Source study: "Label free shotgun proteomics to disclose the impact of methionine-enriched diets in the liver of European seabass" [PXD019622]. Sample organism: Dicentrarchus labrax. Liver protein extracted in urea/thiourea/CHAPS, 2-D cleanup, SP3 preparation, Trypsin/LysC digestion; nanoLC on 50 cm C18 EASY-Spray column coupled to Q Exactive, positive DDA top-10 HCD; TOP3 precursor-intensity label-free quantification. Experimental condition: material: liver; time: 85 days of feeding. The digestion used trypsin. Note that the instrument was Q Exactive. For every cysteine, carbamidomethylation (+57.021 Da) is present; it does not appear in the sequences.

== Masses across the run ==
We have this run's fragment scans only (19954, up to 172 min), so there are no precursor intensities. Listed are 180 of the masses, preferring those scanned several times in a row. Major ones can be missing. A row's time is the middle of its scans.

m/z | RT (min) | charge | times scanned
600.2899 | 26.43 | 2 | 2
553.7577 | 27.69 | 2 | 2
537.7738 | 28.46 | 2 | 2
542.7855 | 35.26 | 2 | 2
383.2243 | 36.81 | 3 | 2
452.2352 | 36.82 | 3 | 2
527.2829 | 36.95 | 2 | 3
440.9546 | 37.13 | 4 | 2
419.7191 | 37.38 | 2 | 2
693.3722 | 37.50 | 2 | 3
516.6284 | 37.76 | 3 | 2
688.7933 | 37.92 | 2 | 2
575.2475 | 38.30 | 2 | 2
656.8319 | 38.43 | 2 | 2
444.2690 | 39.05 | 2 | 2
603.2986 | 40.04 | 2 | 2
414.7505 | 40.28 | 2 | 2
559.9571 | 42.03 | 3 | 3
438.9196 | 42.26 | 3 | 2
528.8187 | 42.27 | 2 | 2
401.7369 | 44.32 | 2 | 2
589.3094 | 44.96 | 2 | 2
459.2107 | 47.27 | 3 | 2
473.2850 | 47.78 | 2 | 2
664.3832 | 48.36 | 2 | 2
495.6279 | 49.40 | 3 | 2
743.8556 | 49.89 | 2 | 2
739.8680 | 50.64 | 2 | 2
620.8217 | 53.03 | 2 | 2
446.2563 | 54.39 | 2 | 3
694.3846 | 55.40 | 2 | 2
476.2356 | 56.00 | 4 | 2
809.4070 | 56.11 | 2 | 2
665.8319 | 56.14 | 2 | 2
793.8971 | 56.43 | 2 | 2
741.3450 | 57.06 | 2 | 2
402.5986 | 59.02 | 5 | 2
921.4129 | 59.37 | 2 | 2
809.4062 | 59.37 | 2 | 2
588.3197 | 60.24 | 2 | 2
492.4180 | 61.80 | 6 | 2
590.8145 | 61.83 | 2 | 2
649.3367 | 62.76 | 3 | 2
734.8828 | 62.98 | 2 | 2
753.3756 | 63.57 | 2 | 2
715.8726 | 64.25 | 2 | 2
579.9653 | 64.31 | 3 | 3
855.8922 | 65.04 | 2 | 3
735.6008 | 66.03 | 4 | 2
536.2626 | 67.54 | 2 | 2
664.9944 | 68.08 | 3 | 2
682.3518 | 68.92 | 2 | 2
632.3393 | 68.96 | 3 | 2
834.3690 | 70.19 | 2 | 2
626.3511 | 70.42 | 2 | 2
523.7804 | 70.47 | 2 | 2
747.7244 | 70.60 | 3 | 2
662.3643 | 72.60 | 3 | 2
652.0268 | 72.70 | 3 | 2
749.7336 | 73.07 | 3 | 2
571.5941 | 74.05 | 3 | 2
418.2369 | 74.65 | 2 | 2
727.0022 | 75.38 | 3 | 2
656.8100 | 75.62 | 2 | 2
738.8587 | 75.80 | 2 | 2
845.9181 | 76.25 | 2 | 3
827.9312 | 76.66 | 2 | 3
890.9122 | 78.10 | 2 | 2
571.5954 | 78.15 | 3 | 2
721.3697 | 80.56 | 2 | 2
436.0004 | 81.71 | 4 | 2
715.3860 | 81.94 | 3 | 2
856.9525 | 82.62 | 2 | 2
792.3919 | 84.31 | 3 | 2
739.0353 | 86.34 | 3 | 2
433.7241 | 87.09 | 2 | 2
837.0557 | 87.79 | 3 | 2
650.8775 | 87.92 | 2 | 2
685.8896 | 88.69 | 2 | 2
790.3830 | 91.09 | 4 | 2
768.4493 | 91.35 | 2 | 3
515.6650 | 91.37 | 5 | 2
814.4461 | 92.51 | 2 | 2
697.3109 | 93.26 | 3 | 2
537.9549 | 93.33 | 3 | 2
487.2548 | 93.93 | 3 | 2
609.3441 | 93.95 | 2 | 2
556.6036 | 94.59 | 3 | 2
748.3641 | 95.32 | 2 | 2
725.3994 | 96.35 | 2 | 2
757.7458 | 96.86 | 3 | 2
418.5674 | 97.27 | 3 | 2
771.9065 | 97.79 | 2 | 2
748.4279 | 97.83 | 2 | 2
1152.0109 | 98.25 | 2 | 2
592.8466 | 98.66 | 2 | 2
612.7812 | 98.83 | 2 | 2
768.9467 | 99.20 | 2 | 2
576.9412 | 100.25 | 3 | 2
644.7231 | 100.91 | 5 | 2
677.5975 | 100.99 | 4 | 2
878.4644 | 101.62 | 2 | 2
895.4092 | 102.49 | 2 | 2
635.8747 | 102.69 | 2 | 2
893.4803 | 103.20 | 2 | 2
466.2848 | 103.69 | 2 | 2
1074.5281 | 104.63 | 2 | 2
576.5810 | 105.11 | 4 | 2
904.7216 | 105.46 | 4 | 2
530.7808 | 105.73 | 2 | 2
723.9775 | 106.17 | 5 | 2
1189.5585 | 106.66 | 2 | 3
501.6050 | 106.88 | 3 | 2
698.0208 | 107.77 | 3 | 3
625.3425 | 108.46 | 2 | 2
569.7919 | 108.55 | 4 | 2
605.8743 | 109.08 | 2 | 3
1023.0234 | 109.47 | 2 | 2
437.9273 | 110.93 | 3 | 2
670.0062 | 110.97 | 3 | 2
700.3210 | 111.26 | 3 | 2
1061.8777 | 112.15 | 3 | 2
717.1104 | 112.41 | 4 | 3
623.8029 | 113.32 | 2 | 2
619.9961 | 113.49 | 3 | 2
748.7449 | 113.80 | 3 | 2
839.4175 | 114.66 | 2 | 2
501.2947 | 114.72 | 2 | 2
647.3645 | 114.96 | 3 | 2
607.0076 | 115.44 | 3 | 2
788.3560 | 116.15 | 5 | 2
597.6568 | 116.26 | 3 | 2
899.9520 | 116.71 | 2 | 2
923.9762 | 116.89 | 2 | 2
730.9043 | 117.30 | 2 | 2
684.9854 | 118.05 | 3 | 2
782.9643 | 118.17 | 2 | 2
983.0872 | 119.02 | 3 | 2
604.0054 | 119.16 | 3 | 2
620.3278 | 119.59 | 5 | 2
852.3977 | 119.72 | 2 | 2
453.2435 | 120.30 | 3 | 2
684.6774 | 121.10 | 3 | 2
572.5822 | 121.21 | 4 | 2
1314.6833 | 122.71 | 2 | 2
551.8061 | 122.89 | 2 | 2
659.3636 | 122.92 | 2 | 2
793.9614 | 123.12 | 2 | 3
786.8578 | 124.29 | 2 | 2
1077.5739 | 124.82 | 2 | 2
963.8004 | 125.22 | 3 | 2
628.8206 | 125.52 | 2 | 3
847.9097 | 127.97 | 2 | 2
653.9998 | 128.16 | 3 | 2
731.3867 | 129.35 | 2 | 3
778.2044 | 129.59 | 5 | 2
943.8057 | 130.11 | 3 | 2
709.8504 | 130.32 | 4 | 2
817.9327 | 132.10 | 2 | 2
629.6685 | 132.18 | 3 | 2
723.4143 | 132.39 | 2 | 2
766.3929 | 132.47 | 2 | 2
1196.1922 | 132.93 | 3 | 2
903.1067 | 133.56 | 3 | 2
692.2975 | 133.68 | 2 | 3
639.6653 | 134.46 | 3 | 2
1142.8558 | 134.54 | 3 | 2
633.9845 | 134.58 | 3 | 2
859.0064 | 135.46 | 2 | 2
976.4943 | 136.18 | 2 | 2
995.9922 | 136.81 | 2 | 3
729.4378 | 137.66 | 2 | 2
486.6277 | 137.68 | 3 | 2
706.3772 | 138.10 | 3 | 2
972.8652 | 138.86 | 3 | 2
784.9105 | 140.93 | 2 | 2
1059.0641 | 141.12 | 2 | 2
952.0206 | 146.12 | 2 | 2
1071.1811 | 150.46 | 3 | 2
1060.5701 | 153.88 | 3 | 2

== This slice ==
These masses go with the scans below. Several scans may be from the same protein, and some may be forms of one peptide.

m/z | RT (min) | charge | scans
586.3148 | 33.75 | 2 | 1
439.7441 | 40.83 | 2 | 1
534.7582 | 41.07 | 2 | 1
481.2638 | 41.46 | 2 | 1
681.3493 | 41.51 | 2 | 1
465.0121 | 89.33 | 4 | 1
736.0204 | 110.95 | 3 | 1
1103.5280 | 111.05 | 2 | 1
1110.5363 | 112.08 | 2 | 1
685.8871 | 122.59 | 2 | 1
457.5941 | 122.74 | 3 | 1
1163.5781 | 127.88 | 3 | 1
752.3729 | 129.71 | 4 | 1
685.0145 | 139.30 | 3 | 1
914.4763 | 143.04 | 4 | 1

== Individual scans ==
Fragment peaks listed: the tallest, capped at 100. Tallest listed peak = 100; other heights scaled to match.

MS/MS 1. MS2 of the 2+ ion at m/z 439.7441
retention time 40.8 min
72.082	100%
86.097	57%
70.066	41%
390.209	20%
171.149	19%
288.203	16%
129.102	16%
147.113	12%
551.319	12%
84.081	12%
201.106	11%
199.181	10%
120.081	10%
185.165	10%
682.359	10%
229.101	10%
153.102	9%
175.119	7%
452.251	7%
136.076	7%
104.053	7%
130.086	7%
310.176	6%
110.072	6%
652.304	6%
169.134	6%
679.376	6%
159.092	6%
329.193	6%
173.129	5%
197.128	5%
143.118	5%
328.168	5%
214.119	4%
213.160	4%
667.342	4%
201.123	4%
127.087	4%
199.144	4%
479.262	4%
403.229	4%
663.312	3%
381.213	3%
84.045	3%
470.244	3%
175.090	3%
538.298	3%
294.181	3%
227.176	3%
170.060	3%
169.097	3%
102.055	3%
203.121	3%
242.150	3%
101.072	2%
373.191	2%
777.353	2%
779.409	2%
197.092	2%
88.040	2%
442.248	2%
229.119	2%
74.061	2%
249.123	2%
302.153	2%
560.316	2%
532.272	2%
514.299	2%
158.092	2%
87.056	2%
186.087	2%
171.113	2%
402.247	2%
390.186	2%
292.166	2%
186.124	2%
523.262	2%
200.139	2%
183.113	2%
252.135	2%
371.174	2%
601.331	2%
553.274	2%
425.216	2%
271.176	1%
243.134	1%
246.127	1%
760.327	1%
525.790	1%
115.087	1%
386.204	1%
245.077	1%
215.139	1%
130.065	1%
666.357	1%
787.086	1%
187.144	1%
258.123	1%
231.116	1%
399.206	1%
Peptide: VPMVAAYK (prob. 99%)
Peak identities: imm. P at 70.066, imm. V at 72.082, imm. K-NH3 at 84.081, imm. M at 104.053, y1-H2O at 129.102, y1-NH3 at 130.086, imm. Y at 136.076, internal-VA-CO at 143.118, y1 at 147.113, a2 at 169.134, internal-VA at 171.113, b2 at 197.128, internal-PM-CO at 201.106, internal-MV-CO at 203.121, internal-PM at 229.101, internal-MV at 231.116, internal-VAA at 242.150, y2-H2O at 292.166, internal-MVA at 302.153, y2 at 310.176, b3 at 328.168, internal-MVAA at 373.191, y3 at 381.213, y7²⁺ at 390.209, internal-PMVA at 399.206, y4 at 452.251, internal-PMVAA at 470.244, y5 at 551.319, y6 at 682.359, y7 at 779.409

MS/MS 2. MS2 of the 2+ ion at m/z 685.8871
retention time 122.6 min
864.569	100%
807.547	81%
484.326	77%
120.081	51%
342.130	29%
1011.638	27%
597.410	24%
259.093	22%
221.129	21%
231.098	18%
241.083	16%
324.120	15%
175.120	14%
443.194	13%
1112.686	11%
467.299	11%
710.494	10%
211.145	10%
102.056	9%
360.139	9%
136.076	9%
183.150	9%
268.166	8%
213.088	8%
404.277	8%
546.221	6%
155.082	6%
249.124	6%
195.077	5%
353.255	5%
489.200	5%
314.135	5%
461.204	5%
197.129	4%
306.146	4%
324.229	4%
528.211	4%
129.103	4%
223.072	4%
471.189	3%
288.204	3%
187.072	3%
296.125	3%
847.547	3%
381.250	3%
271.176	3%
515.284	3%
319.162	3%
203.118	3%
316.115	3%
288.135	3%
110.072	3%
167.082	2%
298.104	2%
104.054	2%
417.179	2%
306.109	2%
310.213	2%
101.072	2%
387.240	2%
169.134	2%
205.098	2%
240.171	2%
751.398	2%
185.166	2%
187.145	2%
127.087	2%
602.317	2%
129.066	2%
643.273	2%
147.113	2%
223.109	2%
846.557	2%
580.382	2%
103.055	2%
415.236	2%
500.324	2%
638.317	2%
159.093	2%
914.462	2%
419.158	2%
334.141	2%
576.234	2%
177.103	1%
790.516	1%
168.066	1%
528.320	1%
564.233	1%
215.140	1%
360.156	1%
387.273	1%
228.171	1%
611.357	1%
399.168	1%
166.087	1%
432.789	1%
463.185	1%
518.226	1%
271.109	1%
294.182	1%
Peptide: EETFGPLLPVIR (prob. 99%)
Peak identities: a1 at 102.056, imm. F at 120.081, internal-GP-CO at 127.087, internal-GP at 155.082, internal-PV-CO at 169.134, y1 at 175.120, internal-FG-CO at 177.103, internal-PL-CO at 183.150, internal-PV at 197.129, internal-FG at 205.098, internal-PL at 211.145, internal-TF-CO at 221.129, a2 at 231.098, b2-H2O at 241.083, internal-TF at 249.124, b2 at 259.093, internal-GPL at 268.166, y2-NH3 at 271.176, internal-TFG-H2O at 288.135, y2 at 288.204, internal-TFG at 306.146, internal-LPV at 310.213, internal-PLL at 324.229, b3-H2O at 342.130, b3 at 360.139, internal-GPLL at 381.250, y3 at 387.273, y7²⁺ at 404.277, internal-FGPL at 415.236, y8²⁺ at 432.789, y4-NH3 at 467.299, y4 at 484.326, b4-H2O at 489.200, b5-H2O at 546.221, b5 at 564.233, y5-NH3 at 580.382, y5 at 597.410, b6-H2O at 643.273, y6 at 710.494, y7-NH3 at 790.516, y7 at 807.547, y8-NH3 at 847.547, y8 at 864.569, y9 at 1011.638, y10 at 1112.686

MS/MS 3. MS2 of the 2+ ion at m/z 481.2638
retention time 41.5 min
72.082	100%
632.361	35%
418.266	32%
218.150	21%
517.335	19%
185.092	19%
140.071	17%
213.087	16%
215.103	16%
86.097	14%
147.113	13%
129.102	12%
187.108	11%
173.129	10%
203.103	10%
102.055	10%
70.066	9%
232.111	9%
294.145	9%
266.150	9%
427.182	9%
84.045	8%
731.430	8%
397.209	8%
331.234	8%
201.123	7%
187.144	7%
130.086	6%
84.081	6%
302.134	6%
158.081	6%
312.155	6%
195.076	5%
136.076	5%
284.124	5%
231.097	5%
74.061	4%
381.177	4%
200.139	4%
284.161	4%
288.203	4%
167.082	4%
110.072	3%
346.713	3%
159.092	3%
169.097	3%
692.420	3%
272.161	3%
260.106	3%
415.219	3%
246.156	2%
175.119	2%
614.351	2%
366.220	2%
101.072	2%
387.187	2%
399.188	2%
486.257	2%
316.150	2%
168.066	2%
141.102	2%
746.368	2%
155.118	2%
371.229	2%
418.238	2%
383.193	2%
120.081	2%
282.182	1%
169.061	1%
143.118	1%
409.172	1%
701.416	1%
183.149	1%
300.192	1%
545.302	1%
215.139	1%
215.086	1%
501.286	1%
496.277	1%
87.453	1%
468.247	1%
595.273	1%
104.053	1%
Peptide: ETVDVSLAK (prob. 99%)
Peak identities: imm. V at 72.082, imm. T at 74.061, imm. E-H2O at 84.045, imm. K-NH3 at 84.081, imm. L/I at 86.097, a1 at 102.055, y1-H2O at 129.102, y1-NH3 at 130.086, y1 at 147.113, internal-VS-H2O at 169.097, internal-VS at 187.108, y2-H2O at 200.139, y2-NH3 at 201.123, a2 at 203.103, b2-H2O at 213.087, internal-VD at 215.103, y2 at 218.150, b2 at 231.097, internal-SLA at 272.161, internal-VSL-H2O at 282.182, internal-DVS-H2O at 284.124, internal-VSL at 300.192, internal-DVS at 302.134, b3-H2O at 312.155, internal-TVD at 316.150, y3 at 331.234, y7²⁺ at 366.220, internal-VSLA at 371.229, internal-TVDV at 415.219, y4 at 418.266, b4-H2O at 427.182, y5 at 517.335, y6-H2O at 614.351, y6 at 632.361, y7 at 731.430

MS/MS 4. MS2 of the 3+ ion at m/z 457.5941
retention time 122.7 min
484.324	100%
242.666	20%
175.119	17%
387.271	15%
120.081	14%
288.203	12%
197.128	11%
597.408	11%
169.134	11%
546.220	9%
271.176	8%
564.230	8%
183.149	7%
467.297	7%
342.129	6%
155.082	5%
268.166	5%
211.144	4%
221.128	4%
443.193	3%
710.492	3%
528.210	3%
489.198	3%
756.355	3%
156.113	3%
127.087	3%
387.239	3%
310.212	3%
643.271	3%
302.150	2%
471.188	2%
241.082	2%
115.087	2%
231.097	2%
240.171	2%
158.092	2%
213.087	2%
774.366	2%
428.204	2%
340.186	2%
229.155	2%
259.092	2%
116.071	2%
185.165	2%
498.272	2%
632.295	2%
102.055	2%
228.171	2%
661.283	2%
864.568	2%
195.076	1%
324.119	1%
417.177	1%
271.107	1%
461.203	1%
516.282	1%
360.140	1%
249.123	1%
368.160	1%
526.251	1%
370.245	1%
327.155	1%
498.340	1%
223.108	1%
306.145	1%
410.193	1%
The same neutral mass as scan 2, at another charge and at about the same time. Shared peaks include scan 2's b5, y1, y2, y3, y4, y5, y6 and y8.
Peptide: EETFGPLLPVIR (prob. 99%)
Peak identities: a1 at 102.055, imm. F at 120.081, internal-GP-CO at 127.087, internal-GP at 155.082, y1-NH3 at 158.092, internal-PV-CO at 169.134, y1 at 175.119, internal-PL-CO at 183.149, internal-PV at 197.128, internal-PL at 211.144, internal-TF-CO at 221.128, a2 at 231.097, b2-H2O at 241.082, y4²⁺ at 242.666, internal-TF at 249.123, b2 at 259.092, internal-GPL at 268.166, y2-NH3 at 271.176, y2 at 288.203, internal-FGP at 302.150, internal-TFG at 306.145, internal-LPV at 310.212, b3-H2O at 342.129, b3 at 360.140, y3-NH3 at 370.245, y3 at 387.271, y4-NH3 at 467.297, y4 at 484.324, b4-H2O at 489.198, b5-H2O at 546.220, b5 at 564.230, y5 at 597.408, b6-H2O at 643.271, b6 at 661.283, y6 at 710.492, b7-H2O at 756.355, b7 at 774.366, y8 at 864.568

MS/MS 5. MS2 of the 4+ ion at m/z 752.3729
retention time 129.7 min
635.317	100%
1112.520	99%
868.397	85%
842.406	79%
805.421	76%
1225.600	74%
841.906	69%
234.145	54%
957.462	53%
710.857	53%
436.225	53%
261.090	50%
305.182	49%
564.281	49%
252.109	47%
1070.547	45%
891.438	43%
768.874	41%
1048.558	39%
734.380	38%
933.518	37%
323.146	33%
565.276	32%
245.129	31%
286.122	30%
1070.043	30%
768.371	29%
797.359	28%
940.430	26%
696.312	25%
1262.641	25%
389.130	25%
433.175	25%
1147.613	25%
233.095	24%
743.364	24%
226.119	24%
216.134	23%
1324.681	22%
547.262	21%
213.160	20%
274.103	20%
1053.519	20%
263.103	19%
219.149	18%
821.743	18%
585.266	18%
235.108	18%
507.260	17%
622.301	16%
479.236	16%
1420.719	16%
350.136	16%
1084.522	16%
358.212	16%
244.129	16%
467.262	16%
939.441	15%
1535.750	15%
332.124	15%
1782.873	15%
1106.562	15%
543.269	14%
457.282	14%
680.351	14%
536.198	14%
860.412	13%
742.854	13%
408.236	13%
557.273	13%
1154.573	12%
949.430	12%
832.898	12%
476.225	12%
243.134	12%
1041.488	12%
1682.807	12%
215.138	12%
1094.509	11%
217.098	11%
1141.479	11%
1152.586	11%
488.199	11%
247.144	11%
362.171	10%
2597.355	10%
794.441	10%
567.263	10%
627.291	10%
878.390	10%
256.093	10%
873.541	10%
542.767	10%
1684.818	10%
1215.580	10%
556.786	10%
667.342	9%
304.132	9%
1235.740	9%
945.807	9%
Peptide: ATMELGGHAPFIVFDSADVDKAVAGAMASK (prob. 99%)
Peak identities: internal-IV at 213.160, internal-EL-CO at 215.138, y2-H2O at 216.134, internal-VF-CO at 219.149, internal-TM at 233.095, y2 at 234.145, internal-FD-CO at 235.108, internal-EL at 243.134, internal-DK at 244.129, y5-H2O²⁺ at 245.129, internal-VF at 247.144, internal-GGH at 252.109, internal-DSA-H2O at 256.093, internal-ME at 261.090, internal-FD at 263.103, internal-DSA at 274.103, b3-H2O at 286.122, b3 at 304.132, y3 at 305.182, internal-GGHA at 323.146, internal-FDS-H2O at 332.124, internal-FDS at 350.136, internal-PFI at 358.212, internal-VFD at 362.171, internal-DSAD at 389.130, b4 at 433.175, y4 at 436.225, internal-PFIV at 457.282, y10²⁺ at 467.262, y5 at 507.260, y6 at 564.281, b6-H2O at 585.266, y7 at 635.317, y14²⁺ at 667.342, y15²⁺ at 710.857, y8 at 734.380, y16²⁺ at 768.371, y16²⁺ iso1 at 768.874, b8 at 797.359, y9 at 805.421, y17-H2O²⁺ at 832.898, y17²⁺ at 841.906, y17²⁺ iso1 at 842.406, b9 at 868.397, y18²⁺ at 891.438, y10 at 933.518, y21²⁺ at 1070.043, y21²⁺ iso1 at 1070.547, a11 at 1084.522, b11-H2O at 1094.509, b11 at 1112.520, y12 at 1147.613, b12 at 1225.600, y13 at 1262.641, b13 at 1324.681, y15 at 1420.719, y17 at 1682.807

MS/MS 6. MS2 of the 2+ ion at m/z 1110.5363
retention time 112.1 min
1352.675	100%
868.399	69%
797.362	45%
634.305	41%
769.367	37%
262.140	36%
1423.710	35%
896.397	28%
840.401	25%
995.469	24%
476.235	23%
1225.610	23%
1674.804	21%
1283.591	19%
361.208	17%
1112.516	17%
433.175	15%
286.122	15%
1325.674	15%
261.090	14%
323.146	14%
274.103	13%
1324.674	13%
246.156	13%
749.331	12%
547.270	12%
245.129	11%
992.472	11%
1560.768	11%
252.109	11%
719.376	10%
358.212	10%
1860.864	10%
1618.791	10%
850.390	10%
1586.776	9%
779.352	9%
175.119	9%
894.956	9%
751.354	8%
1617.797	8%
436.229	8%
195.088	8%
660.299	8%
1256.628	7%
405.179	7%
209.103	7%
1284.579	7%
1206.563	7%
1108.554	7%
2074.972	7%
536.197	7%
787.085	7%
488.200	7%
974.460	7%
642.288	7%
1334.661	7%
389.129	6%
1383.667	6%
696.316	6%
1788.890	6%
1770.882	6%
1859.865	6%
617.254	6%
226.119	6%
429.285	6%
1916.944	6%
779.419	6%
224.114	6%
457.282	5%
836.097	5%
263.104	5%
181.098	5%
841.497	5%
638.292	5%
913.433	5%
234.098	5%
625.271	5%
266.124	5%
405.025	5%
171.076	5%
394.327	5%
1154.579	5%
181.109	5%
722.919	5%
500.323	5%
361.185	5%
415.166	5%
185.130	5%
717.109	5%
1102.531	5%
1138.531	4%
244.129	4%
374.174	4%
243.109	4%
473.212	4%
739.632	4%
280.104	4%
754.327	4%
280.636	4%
Against scan 5, this peptide measures about 786.40 Da lighter. Shared peaks include that scan's b4, b8, b9, b11, b12 and b13. Moved by the same mass: that scan's y12 to 361.208 (y3 here), y13 to 476.235 (y4 here), y15 to 634.305 (y6 here), y17 to 896.397 (y8 here).
Peptide: ATMELGGHAPFIVFDSADVDK (prob. 99%)
Peak identities: internal-HA-CO at 181.109, internal-GH at 195.088, internal-HA at 209.103, y2-H2O at 244.129, internal-PF at 245.129, internal-GGH at 252.109, internal-ME at 261.090, y2 at 262.140, internal-FD at 263.104, internal-GHA at 266.124, internal-DSA at 274.103, b3-H2O at 286.122, internal-GGHA at 323.146, internal-PFI at 358.212, y3 at 361.208, internal-MEL at 374.174, internal-DSAD at 389.129, a4 at 405.179, b4-H2O at 415.166, b4 at 433.175, internal-PFIV at 457.282, y4 at 476.235, y5 at 547.270, y6 at 634.305, b7-H2O at 642.288, b7 at 660.299, internal-PFIVFD at 719.376, y7 at 749.331, a8 at 769.367, b8-H2O at 779.352, b8 at 797.362, a9 at 840.401, b9-H2O at 850.390, b9 at 868.399, y8 at 896.397, y9 at 995.469, y10 at 1108.554, b11 at 1112.516, b12 at 1225.610, b13 at 1324.674, b13 iso1 at 1325.674, y12-H2O at 1334.661, y12 at 1352.675, y13 at 1423.710, y14 at 1560.768, b15 at 1586.776, y15 at 1617.797, y15 iso1 at 1618.791, y16 at 1674.804, y17-NH3 at 1770.882, b18 at 1859.865, b18 iso1 at 1860.864, y18 at 1916.944

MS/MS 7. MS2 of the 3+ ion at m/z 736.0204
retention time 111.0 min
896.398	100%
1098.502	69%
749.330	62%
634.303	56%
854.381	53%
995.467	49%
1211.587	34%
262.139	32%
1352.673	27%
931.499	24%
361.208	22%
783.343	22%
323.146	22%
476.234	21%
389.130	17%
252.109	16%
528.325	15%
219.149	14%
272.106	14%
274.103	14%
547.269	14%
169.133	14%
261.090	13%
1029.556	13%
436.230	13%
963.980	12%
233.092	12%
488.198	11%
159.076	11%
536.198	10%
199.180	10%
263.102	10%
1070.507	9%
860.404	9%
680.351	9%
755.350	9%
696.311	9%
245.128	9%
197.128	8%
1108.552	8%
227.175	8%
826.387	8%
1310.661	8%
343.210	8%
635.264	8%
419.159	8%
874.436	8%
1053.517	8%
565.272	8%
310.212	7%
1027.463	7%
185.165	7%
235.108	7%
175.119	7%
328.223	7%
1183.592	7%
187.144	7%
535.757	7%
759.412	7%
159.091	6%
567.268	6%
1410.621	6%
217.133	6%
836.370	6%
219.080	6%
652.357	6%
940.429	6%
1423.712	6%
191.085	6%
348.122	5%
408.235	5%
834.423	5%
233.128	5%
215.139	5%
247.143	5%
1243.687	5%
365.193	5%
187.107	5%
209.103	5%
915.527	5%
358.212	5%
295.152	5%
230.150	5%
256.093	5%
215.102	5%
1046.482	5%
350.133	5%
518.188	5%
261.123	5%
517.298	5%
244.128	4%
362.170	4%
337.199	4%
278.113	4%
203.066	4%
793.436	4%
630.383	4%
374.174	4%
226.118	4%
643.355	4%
Peptide: ASMELGGHAPFIVFDSADVDK (prob. 99%)
Peak identities: b2 at 159.076, internal-DV-CO at 187.107, internal-SM-CO at 191.085, internal-DS at 203.066, internal-HA at 209.103, internal-DV at 215.102, internal-PF-CO at 217.133, internal-SM at 219.080, internal-VF-CO at 219.149, internal-FD-CO at 235.108, y2-H2O at 244.128, internal-PF at 245.128, internal-VF at 247.143, internal-GGH at 252.109, internal-DSA-H2O at 256.093, internal-ME at 261.090, y2 at 262.139, internal-FD at 263.102, b3-H2O at 272.106, internal-DSA at 274.103, internal-GGHA at 323.146, internal-SME at 348.122, internal-FDS at 350.133, internal-PFI at 358.212, y3 at 361.208, internal-VFD at 362.170, internal-LGGH at 365.193, internal-MEL at 374.174, internal-DSAD at 389.130, b4 at 419.159, y4 at 476.234, y5 at 547.269, y6 at 634.303, y7 at 749.330, a8 at 755.350, b8 at 783.343, a9 at 826.387, b9-H2O at 836.370, b9 at 854.381, y8 at 896.398, y9 at 995.467, a11 at 1070.507, b11 at 1098.502, y10 at 1108.552, a12 at 1183.592, b12 at 1211.587, b13 at 1310.661, y12 at 1352.673, y13 at 1423.712

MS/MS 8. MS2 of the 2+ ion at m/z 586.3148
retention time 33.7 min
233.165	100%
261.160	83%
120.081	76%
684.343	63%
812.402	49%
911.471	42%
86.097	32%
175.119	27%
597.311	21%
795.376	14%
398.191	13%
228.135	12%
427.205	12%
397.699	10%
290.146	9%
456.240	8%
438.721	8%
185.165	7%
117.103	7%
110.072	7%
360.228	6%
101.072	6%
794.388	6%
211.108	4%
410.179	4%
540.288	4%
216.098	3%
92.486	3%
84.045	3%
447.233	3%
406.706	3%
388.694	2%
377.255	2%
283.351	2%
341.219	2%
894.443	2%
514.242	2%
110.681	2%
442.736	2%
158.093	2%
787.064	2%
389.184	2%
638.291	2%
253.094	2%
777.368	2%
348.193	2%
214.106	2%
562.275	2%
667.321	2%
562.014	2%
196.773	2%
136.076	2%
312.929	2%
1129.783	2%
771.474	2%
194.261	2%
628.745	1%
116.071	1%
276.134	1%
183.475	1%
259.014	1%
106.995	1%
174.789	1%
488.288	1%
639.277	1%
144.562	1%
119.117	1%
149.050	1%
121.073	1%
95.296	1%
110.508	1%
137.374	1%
Peptide: FLVQSGIHDR (prob. 99%)
Peak identities: imm. Q-NH3 at 84.045, imm. L/I at 86.097, imm. Q at 101.072, imm. H at 110.072, imm. F at 120.081, y1-NH3 at 158.093, y1 at 175.119, internal-QS at 216.098, internal-VQ at 228.135, a2 at 233.165, internal-HD at 253.094, b2 at 261.160, y2 at 290.146, internal-LVQ at 341.219, b3 at 360.228, y7-H2O²⁺ at 397.699, y7-NH3²⁺ at 398.191, y7²⁺ at 406.706, y3-NH3 at 410.179, y3 at 427.205, y8-H2O²⁺ at 447.233, y8²⁺ at 456.240, b4 at 488.288, y4 at 540.288, y5 at 597.311, y6-NH3 at 667.321, y6 at 684.343, y7-H2O at 794.388, y7-NH3 at 795.376, y7 at 812.402, y8-NH3 at 894.443, y8 at 911.471

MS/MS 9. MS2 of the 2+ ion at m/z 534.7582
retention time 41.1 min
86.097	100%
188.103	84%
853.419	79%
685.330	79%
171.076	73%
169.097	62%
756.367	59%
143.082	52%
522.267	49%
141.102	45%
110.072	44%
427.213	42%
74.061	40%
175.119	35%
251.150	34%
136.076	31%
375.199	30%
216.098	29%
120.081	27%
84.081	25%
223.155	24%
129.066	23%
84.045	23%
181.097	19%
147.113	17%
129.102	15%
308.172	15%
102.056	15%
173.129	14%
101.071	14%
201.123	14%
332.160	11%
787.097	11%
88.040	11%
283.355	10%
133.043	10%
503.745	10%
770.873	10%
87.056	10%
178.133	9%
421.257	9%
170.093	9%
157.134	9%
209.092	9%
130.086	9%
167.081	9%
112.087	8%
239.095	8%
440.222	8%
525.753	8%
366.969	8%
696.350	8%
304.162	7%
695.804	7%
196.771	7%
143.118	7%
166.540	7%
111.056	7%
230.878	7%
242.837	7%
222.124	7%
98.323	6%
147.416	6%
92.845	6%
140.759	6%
Peptide: NTPAYFAER (prob. 99%)
Peak identities: imm. T at 74.061, imm. E-H2O at 84.045, a1 at 87.056, imm. E at 102.056, imm. R-NH3 at 112.087, imm. F at 120.081, imm. Y at 136.076, y1 at 175.119, a2 at 188.103, b2 at 216.098, y2 at 304.162, internal-PAY at 332.160, y3 at 375.199, y7²⁺ at 427.213, y4 at 522.267, prec-H2O²⁺ at 525.753, y5 at 685.330, y6 at 756.367, y7 at 853.419

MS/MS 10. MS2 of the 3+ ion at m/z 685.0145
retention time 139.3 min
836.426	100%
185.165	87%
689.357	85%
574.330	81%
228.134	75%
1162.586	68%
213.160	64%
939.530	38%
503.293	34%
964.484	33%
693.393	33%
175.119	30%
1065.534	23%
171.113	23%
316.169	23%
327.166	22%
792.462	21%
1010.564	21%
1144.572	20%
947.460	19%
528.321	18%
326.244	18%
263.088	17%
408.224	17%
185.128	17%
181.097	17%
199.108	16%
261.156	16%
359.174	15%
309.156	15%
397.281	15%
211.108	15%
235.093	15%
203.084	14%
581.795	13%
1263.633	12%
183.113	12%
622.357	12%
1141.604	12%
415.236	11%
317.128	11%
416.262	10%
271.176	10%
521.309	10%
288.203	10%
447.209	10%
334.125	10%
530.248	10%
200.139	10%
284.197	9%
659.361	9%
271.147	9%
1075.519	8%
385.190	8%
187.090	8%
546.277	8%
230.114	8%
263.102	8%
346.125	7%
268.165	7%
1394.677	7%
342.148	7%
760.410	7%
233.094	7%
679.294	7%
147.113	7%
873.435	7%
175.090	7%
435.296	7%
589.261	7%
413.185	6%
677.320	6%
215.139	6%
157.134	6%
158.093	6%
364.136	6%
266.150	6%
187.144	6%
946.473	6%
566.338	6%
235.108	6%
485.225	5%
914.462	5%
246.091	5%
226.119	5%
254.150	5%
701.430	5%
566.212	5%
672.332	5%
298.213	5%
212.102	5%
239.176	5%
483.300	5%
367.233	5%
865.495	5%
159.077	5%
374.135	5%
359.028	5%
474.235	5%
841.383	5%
Peptide: LVLAMMMTPTQFDASQLR (prob. 99%)
Peak identities: internal-LA-CO at 157.134, y1-NH3 at 158.093, internal-AS at 159.077, internal-TP-CO at 171.113, internal-AM-CO at 175.090, y1 at 175.119, internal-TP-H2O at 181.097, internal-LA at 185.128, a2 at 185.165, internal-TP at 199.108, internal-AM at 203.084, internal-TQ-H2O at 212.102, b2 at 213.160, internal-TQ at 230.114, internal-MT at 233.094, internal-MM-CO at 235.093, internal-FD-CO at 235.108, internal-MM at 263.088, internal-FD at 263.102, y2-NH3 at 271.176, internal-VLA at 284.197, y2 at 288.203, internal-PTQ-H2O at 309.156, internal-LAM at 316.169, b3 at 326.244, internal-PTQ at 327.166, internal-AMM at 334.125, internal-MMT-H2O at 346.125, internal-MMT at 364.136, b4 at 397.281, internal-VLAM at 415.236, y3 at 416.262, internal-LAMM at 447.209, y8-NH3²⁺ at 474.235, y4 at 503.293, b5 at 528.321, y5 at 574.330, y10²⁺ at 581.795, internal-PTQFD at 589.261, b6 at 659.361, y6-NH3 at 672.332, y6 at 689.357, y7 at 836.426, b8-H2O at 873.435, y8-H2O at 946.473, y8-NH3 at 947.460, y8 at 964.484, y9 at 1065.534, y10-H2O at 1144.572, y10 at 1162.586, y11 at 1263.633, y12 at 1394.677

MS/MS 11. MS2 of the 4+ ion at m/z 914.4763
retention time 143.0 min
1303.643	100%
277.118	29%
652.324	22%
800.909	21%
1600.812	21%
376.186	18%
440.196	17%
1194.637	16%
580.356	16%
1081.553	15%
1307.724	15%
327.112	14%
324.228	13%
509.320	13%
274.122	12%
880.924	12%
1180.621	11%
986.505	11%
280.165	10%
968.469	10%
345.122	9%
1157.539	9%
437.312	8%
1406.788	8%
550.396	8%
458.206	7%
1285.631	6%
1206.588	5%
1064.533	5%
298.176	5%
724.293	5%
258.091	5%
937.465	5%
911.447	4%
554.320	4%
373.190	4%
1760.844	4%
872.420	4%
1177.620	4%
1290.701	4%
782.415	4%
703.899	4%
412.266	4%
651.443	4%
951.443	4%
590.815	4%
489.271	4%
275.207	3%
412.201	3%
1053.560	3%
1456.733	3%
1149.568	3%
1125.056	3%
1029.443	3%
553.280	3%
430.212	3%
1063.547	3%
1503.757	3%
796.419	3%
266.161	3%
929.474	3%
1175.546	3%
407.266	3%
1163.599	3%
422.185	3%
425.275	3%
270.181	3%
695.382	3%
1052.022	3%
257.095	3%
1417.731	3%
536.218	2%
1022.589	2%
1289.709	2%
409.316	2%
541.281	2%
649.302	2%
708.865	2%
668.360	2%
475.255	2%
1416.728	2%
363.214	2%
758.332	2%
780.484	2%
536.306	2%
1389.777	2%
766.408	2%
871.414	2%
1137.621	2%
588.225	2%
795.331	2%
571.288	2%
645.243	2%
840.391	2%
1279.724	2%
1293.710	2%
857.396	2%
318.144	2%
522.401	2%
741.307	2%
Peptide: ILPLLTENQDGLVFEVICPSIPGYGFSDAPHKK (prob. 99%)
Peak identities: internal-CP at 258.091, internal-HK at 266.161, internal-GLV at 270.181, internal-IC at 274.122, y2 at 275.207, internal-FE at 277.118, internal-PSI-H2O at 280.165, internal-PSI at 298.176, internal-PGY at 318.144, b3 at 324.228, internal-CPS-H2O at 327.112, internal-CPS at 345.122, internal-PHK at 363.214, internal-VIC at 373.190, internal-VFE at 376.186, a4 at 409.316, y3 at 412.266, internal-PLLT at 425.275, b4 at 437.312, internal-ICPS at 458.206, internal-VFEV at 475.255, internal-LVFE at 489.271, y4 at 509.320, a5 at 522.401, b5 at 550.396, internal-PLLTE at 554.320, y5 at 580.356, b6 at 651.443, y12²⁺ at 652.324, internal-PLLTEN at 668.360, y6 at 695.382, y13²⁺ at 708.865, b7 at 780.484, y7 at 782.415, y15²⁺ at 800.909, y16²⁺ at 880.924, y8 at 929.474, y17²⁺ at 937.465, y9 at 986.505, b9 at 1022.589, y20²⁺ at 1125.056, b10 at 1137.621, y10 at 1149.568, b11-NH3 at 1177.620, b11 at 1194.637, y11 at 1206.588, a12 at 1279.724, y12-H2O at 1285.631, b12-H2O at 1289.709, b12-NH3 at 1290.701, y12 at 1303.643, b12 at 1307.724, b13 at 1406.788, y13 at 1416.728, y13 iso1 at 1417.731, y14 at 1503.757, y15 at 1600.812, y16 at 1760.844

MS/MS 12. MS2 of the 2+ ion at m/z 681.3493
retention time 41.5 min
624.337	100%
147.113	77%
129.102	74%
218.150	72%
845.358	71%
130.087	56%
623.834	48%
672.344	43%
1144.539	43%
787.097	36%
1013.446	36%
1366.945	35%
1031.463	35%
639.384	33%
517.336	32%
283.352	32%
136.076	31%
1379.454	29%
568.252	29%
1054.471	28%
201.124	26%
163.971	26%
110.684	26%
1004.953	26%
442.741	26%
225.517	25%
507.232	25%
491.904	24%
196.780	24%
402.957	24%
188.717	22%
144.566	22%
Compared with scan 3, this peptide measures about 400.17 Da heavier. Recurring here: that scan's y1, y2 and y5.
Peptide: DERETVDVSLAK (prob. 90%)
Peak identities: y1-H2O at 129.102, y1-NH3 at 130.087, y1 at 147.113, y2-NH3 at 201.124, y2 at 218.150, b9-H2O²⁺ at 507.232, y5 at 517.336, y11²⁺ at 623.834, prec-H2O²⁺ at 672.344, b7 at 845.358, b9-H2O at 1013.446, b9 at 1031.463, b10 at 1144.539

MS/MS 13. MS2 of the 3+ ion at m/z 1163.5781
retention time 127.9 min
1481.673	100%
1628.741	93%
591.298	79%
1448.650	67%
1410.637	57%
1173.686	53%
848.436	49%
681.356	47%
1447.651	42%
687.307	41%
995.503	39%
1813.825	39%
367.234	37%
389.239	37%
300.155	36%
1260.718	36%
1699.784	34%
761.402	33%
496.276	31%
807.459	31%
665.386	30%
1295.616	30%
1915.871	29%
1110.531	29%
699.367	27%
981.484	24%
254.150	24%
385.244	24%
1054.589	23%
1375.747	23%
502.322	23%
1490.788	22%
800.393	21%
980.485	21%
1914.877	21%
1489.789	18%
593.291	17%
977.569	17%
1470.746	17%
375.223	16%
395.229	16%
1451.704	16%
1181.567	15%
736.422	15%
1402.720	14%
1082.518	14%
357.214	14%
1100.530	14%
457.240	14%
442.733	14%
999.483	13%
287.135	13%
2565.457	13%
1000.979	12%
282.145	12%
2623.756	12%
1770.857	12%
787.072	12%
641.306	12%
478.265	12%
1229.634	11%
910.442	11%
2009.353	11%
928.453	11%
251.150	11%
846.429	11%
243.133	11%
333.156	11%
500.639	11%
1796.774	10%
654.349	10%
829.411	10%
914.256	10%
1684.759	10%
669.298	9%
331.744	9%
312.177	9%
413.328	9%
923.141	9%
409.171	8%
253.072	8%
Peptide: ESGYLHIQATKPDTAGCGLNDSPVGLAAYILEK (prob. 90%)
Peak identities: internal-PVG at 254.150, internal-PVGL at 367.234, y3 at 389.239, y7-H2O²⁺ at 395.229, y4 at 502.322, y5 at 665.386, b6-H2O at 669.298, b6 at 687.307, y6 at 736.422, b7 at 800.393, y7 at 807.459, b8-H2O at 910.442, b8 at 928.453, y9 at 977.569, b9-H2O at 981.484, b9 at 999.483, b10 at 1100.530, y11 at 1173.686, y12 at 1260.718, y13 at 1375.747, y14 at 1489.789, y14 iso1 at 1490.788

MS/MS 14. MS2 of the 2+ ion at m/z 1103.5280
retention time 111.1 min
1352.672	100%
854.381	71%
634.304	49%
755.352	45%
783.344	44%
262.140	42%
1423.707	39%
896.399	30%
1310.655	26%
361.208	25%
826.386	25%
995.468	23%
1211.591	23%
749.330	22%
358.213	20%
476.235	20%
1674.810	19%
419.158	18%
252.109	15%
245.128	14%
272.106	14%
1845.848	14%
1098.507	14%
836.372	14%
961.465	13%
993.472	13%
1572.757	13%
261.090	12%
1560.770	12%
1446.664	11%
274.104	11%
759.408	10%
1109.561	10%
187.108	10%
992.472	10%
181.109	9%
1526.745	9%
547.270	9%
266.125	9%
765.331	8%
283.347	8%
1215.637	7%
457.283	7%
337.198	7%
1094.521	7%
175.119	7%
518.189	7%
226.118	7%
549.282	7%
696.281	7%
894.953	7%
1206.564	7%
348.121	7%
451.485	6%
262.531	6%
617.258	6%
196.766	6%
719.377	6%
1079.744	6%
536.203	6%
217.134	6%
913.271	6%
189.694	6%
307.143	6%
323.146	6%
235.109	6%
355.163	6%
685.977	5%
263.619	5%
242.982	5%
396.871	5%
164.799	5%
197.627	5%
The same neutral mass as scan 7, at another charge and at about the same time. Recurring here: scan 7's y4, y5, y6, y7, y8, y9, y12 and y13.
Peptide: ASMELGGHAPFIVFDSADVDK (prob. 99%)
Peak identities: internal-PF-CO at 217.134, internal-PF at 245.128, internal-GGH at 252.109, internal-ME at 261.090, y2 at 262.140, internal-GHA at 266.125, b3-H2O at 272.106, internal-DSA at 274.104, internal-GGHA at 323.146, internal-SME at 348.121, internal-PFI at 358.213, y3 at 361.208, b4 at 419.158, internal-PFIV at 457.283, y4 at 476.235, y5 at 547.270, y6 at 634.304, internal-PFIVFD at 719.377, y7 at 749.330, a8 at 755.352, b8-H2O at 765.331, b8 at 783.344, a9 at 826.386, b9-H2O at 836.372, b9 at 854.381, y8 at 896.399, y9 at 995.468, prec-H2O²⁺ at 1094.521, b11 at 1098.507, b12 at 1211.591, b13 at 1310.655, y12 at 1352.672, y13 at 1423.707, y14 at 1560.770, b15 at 1572.757, y16 at 1674.810, b18 at 1845.848

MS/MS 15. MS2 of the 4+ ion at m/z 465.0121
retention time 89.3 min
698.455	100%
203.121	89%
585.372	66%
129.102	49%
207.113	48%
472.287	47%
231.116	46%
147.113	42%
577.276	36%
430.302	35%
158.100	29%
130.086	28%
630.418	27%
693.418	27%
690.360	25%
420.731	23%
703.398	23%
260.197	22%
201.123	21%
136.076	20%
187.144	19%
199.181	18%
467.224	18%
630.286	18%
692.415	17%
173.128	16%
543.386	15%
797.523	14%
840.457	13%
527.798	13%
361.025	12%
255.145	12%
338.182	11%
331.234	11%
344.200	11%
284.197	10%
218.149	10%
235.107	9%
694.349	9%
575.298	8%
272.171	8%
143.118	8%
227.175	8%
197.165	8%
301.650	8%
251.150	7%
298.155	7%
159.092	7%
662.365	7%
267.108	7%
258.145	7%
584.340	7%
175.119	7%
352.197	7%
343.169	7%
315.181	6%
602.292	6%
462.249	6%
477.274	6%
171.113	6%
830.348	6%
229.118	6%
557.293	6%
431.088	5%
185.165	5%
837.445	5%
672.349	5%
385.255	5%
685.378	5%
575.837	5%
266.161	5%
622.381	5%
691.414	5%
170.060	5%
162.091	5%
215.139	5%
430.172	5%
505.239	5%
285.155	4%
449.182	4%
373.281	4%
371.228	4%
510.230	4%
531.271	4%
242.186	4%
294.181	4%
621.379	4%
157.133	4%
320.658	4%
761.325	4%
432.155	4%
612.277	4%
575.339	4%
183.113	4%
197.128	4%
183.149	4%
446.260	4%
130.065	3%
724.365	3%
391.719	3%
Peptide: KWFDLLTLHKEDLAK (prob. 99%)
Peak identities: y1-H2O at 129.102, y1-NH3 at 130.086, y1 at 147.113, imm. W at 159.092, y2-NH3 at 201.123, y2 at 218.149, b2-NH3 at 298.155, b2 at 315.181, y3 at 331.234, internal-TLH at 352.197, y7²⁺ at 420.731, y4 at 446.260, internal-WFD at 449.182, b3 at 462.249, y8²⁺ at 477.274, internal-HKED at 510.230, y9²⁺ at 527.798, y5-H2O at 557.293, y5 at 575.298, y10-H2O²⁺ at 575.339, y10-H2O²⁺ iso1 at 575.837, b4 at 577.276, y10²⁺ at 584.340, a5 at 662.365, b5-H2O at 672.349, b5 at 690.360, y6 at 703.398, y7 at 840.457

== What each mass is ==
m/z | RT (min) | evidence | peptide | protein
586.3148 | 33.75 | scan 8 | FLVQSGIHDR | Succinate-semialdehyde dehydrogenase (A0A8P4G5P1)
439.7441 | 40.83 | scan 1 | VPMVAAYK | ANXA11B
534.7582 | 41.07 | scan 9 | NTPAYFAER | ANXA11B
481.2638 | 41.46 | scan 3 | ETVDVSLAK | ANXA11B
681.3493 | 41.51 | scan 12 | DERETVDVSLAK | ANXA11B
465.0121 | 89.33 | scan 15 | KWFDLLTLHKEDLAK | Succinate-semialdehyde dehydrogenase (A0A8P4G5P1)
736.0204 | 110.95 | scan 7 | ASMELGGHAPFIVFDSADVDK | a variant or close relative of Succinate-semialdehyde dehydrogenase (A0A8P4G5P1)
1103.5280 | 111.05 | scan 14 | ASMELGGHAPFIVFDSADVDK | a variant or close relative of Succinate-semialdehyde dehydrogenase (A0A8P4G5P1)
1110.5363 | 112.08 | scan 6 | ATMELGGHAPFIVFDSADVDK | Succinate-semialdehyde dehydrogenase (A0A8P4G5P1)
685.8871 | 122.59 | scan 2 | EETFGPLLPVIR | Succinate-semialdehyde dehydrogenase (A0A8P4G5P1)
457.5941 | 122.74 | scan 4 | EETFGPLLPVIR | Succinate-semialdehyde dehydrogenase (A0A8P4G5P1)
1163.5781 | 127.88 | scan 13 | ESGYLHIQATKPDTAGCGLNDSPVGLAAYILEK | ephx5
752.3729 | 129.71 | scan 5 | ATMELGGHAPFIVFDSADVDKAVAGAMASK | Succinate-semialdehyde dehydrogenase (A0A8P4G5P1)
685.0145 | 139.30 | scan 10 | LVLAMMMTPTQFDASQLR | ANXA11B
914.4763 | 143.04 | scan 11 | ILPLLTENQDGLVFEVICPSIPGYGFSDAPHKK | ephx5

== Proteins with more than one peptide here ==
- Scans 1, 3, 9, 10 and 12: 5 peptides of Annexin (ANXA11B, E6ZHH6). These scans cover residues 235-242, 264-281, 346-357 and 430-438 of its 504 residues.
- Scans 2, 4, 5, 6, 7, 8, 14 and 15: 6 peptides of Succinate-semialdehyde dehydrogenase (A0A8P4G5P1) or of its close relatives.
- Scans 11 and 13: 2 peptides of Epoxide hydrolase (ephx5, A0A8C4D8I4). These scans cover residues 178-210 and 310-342 of its 469 residues.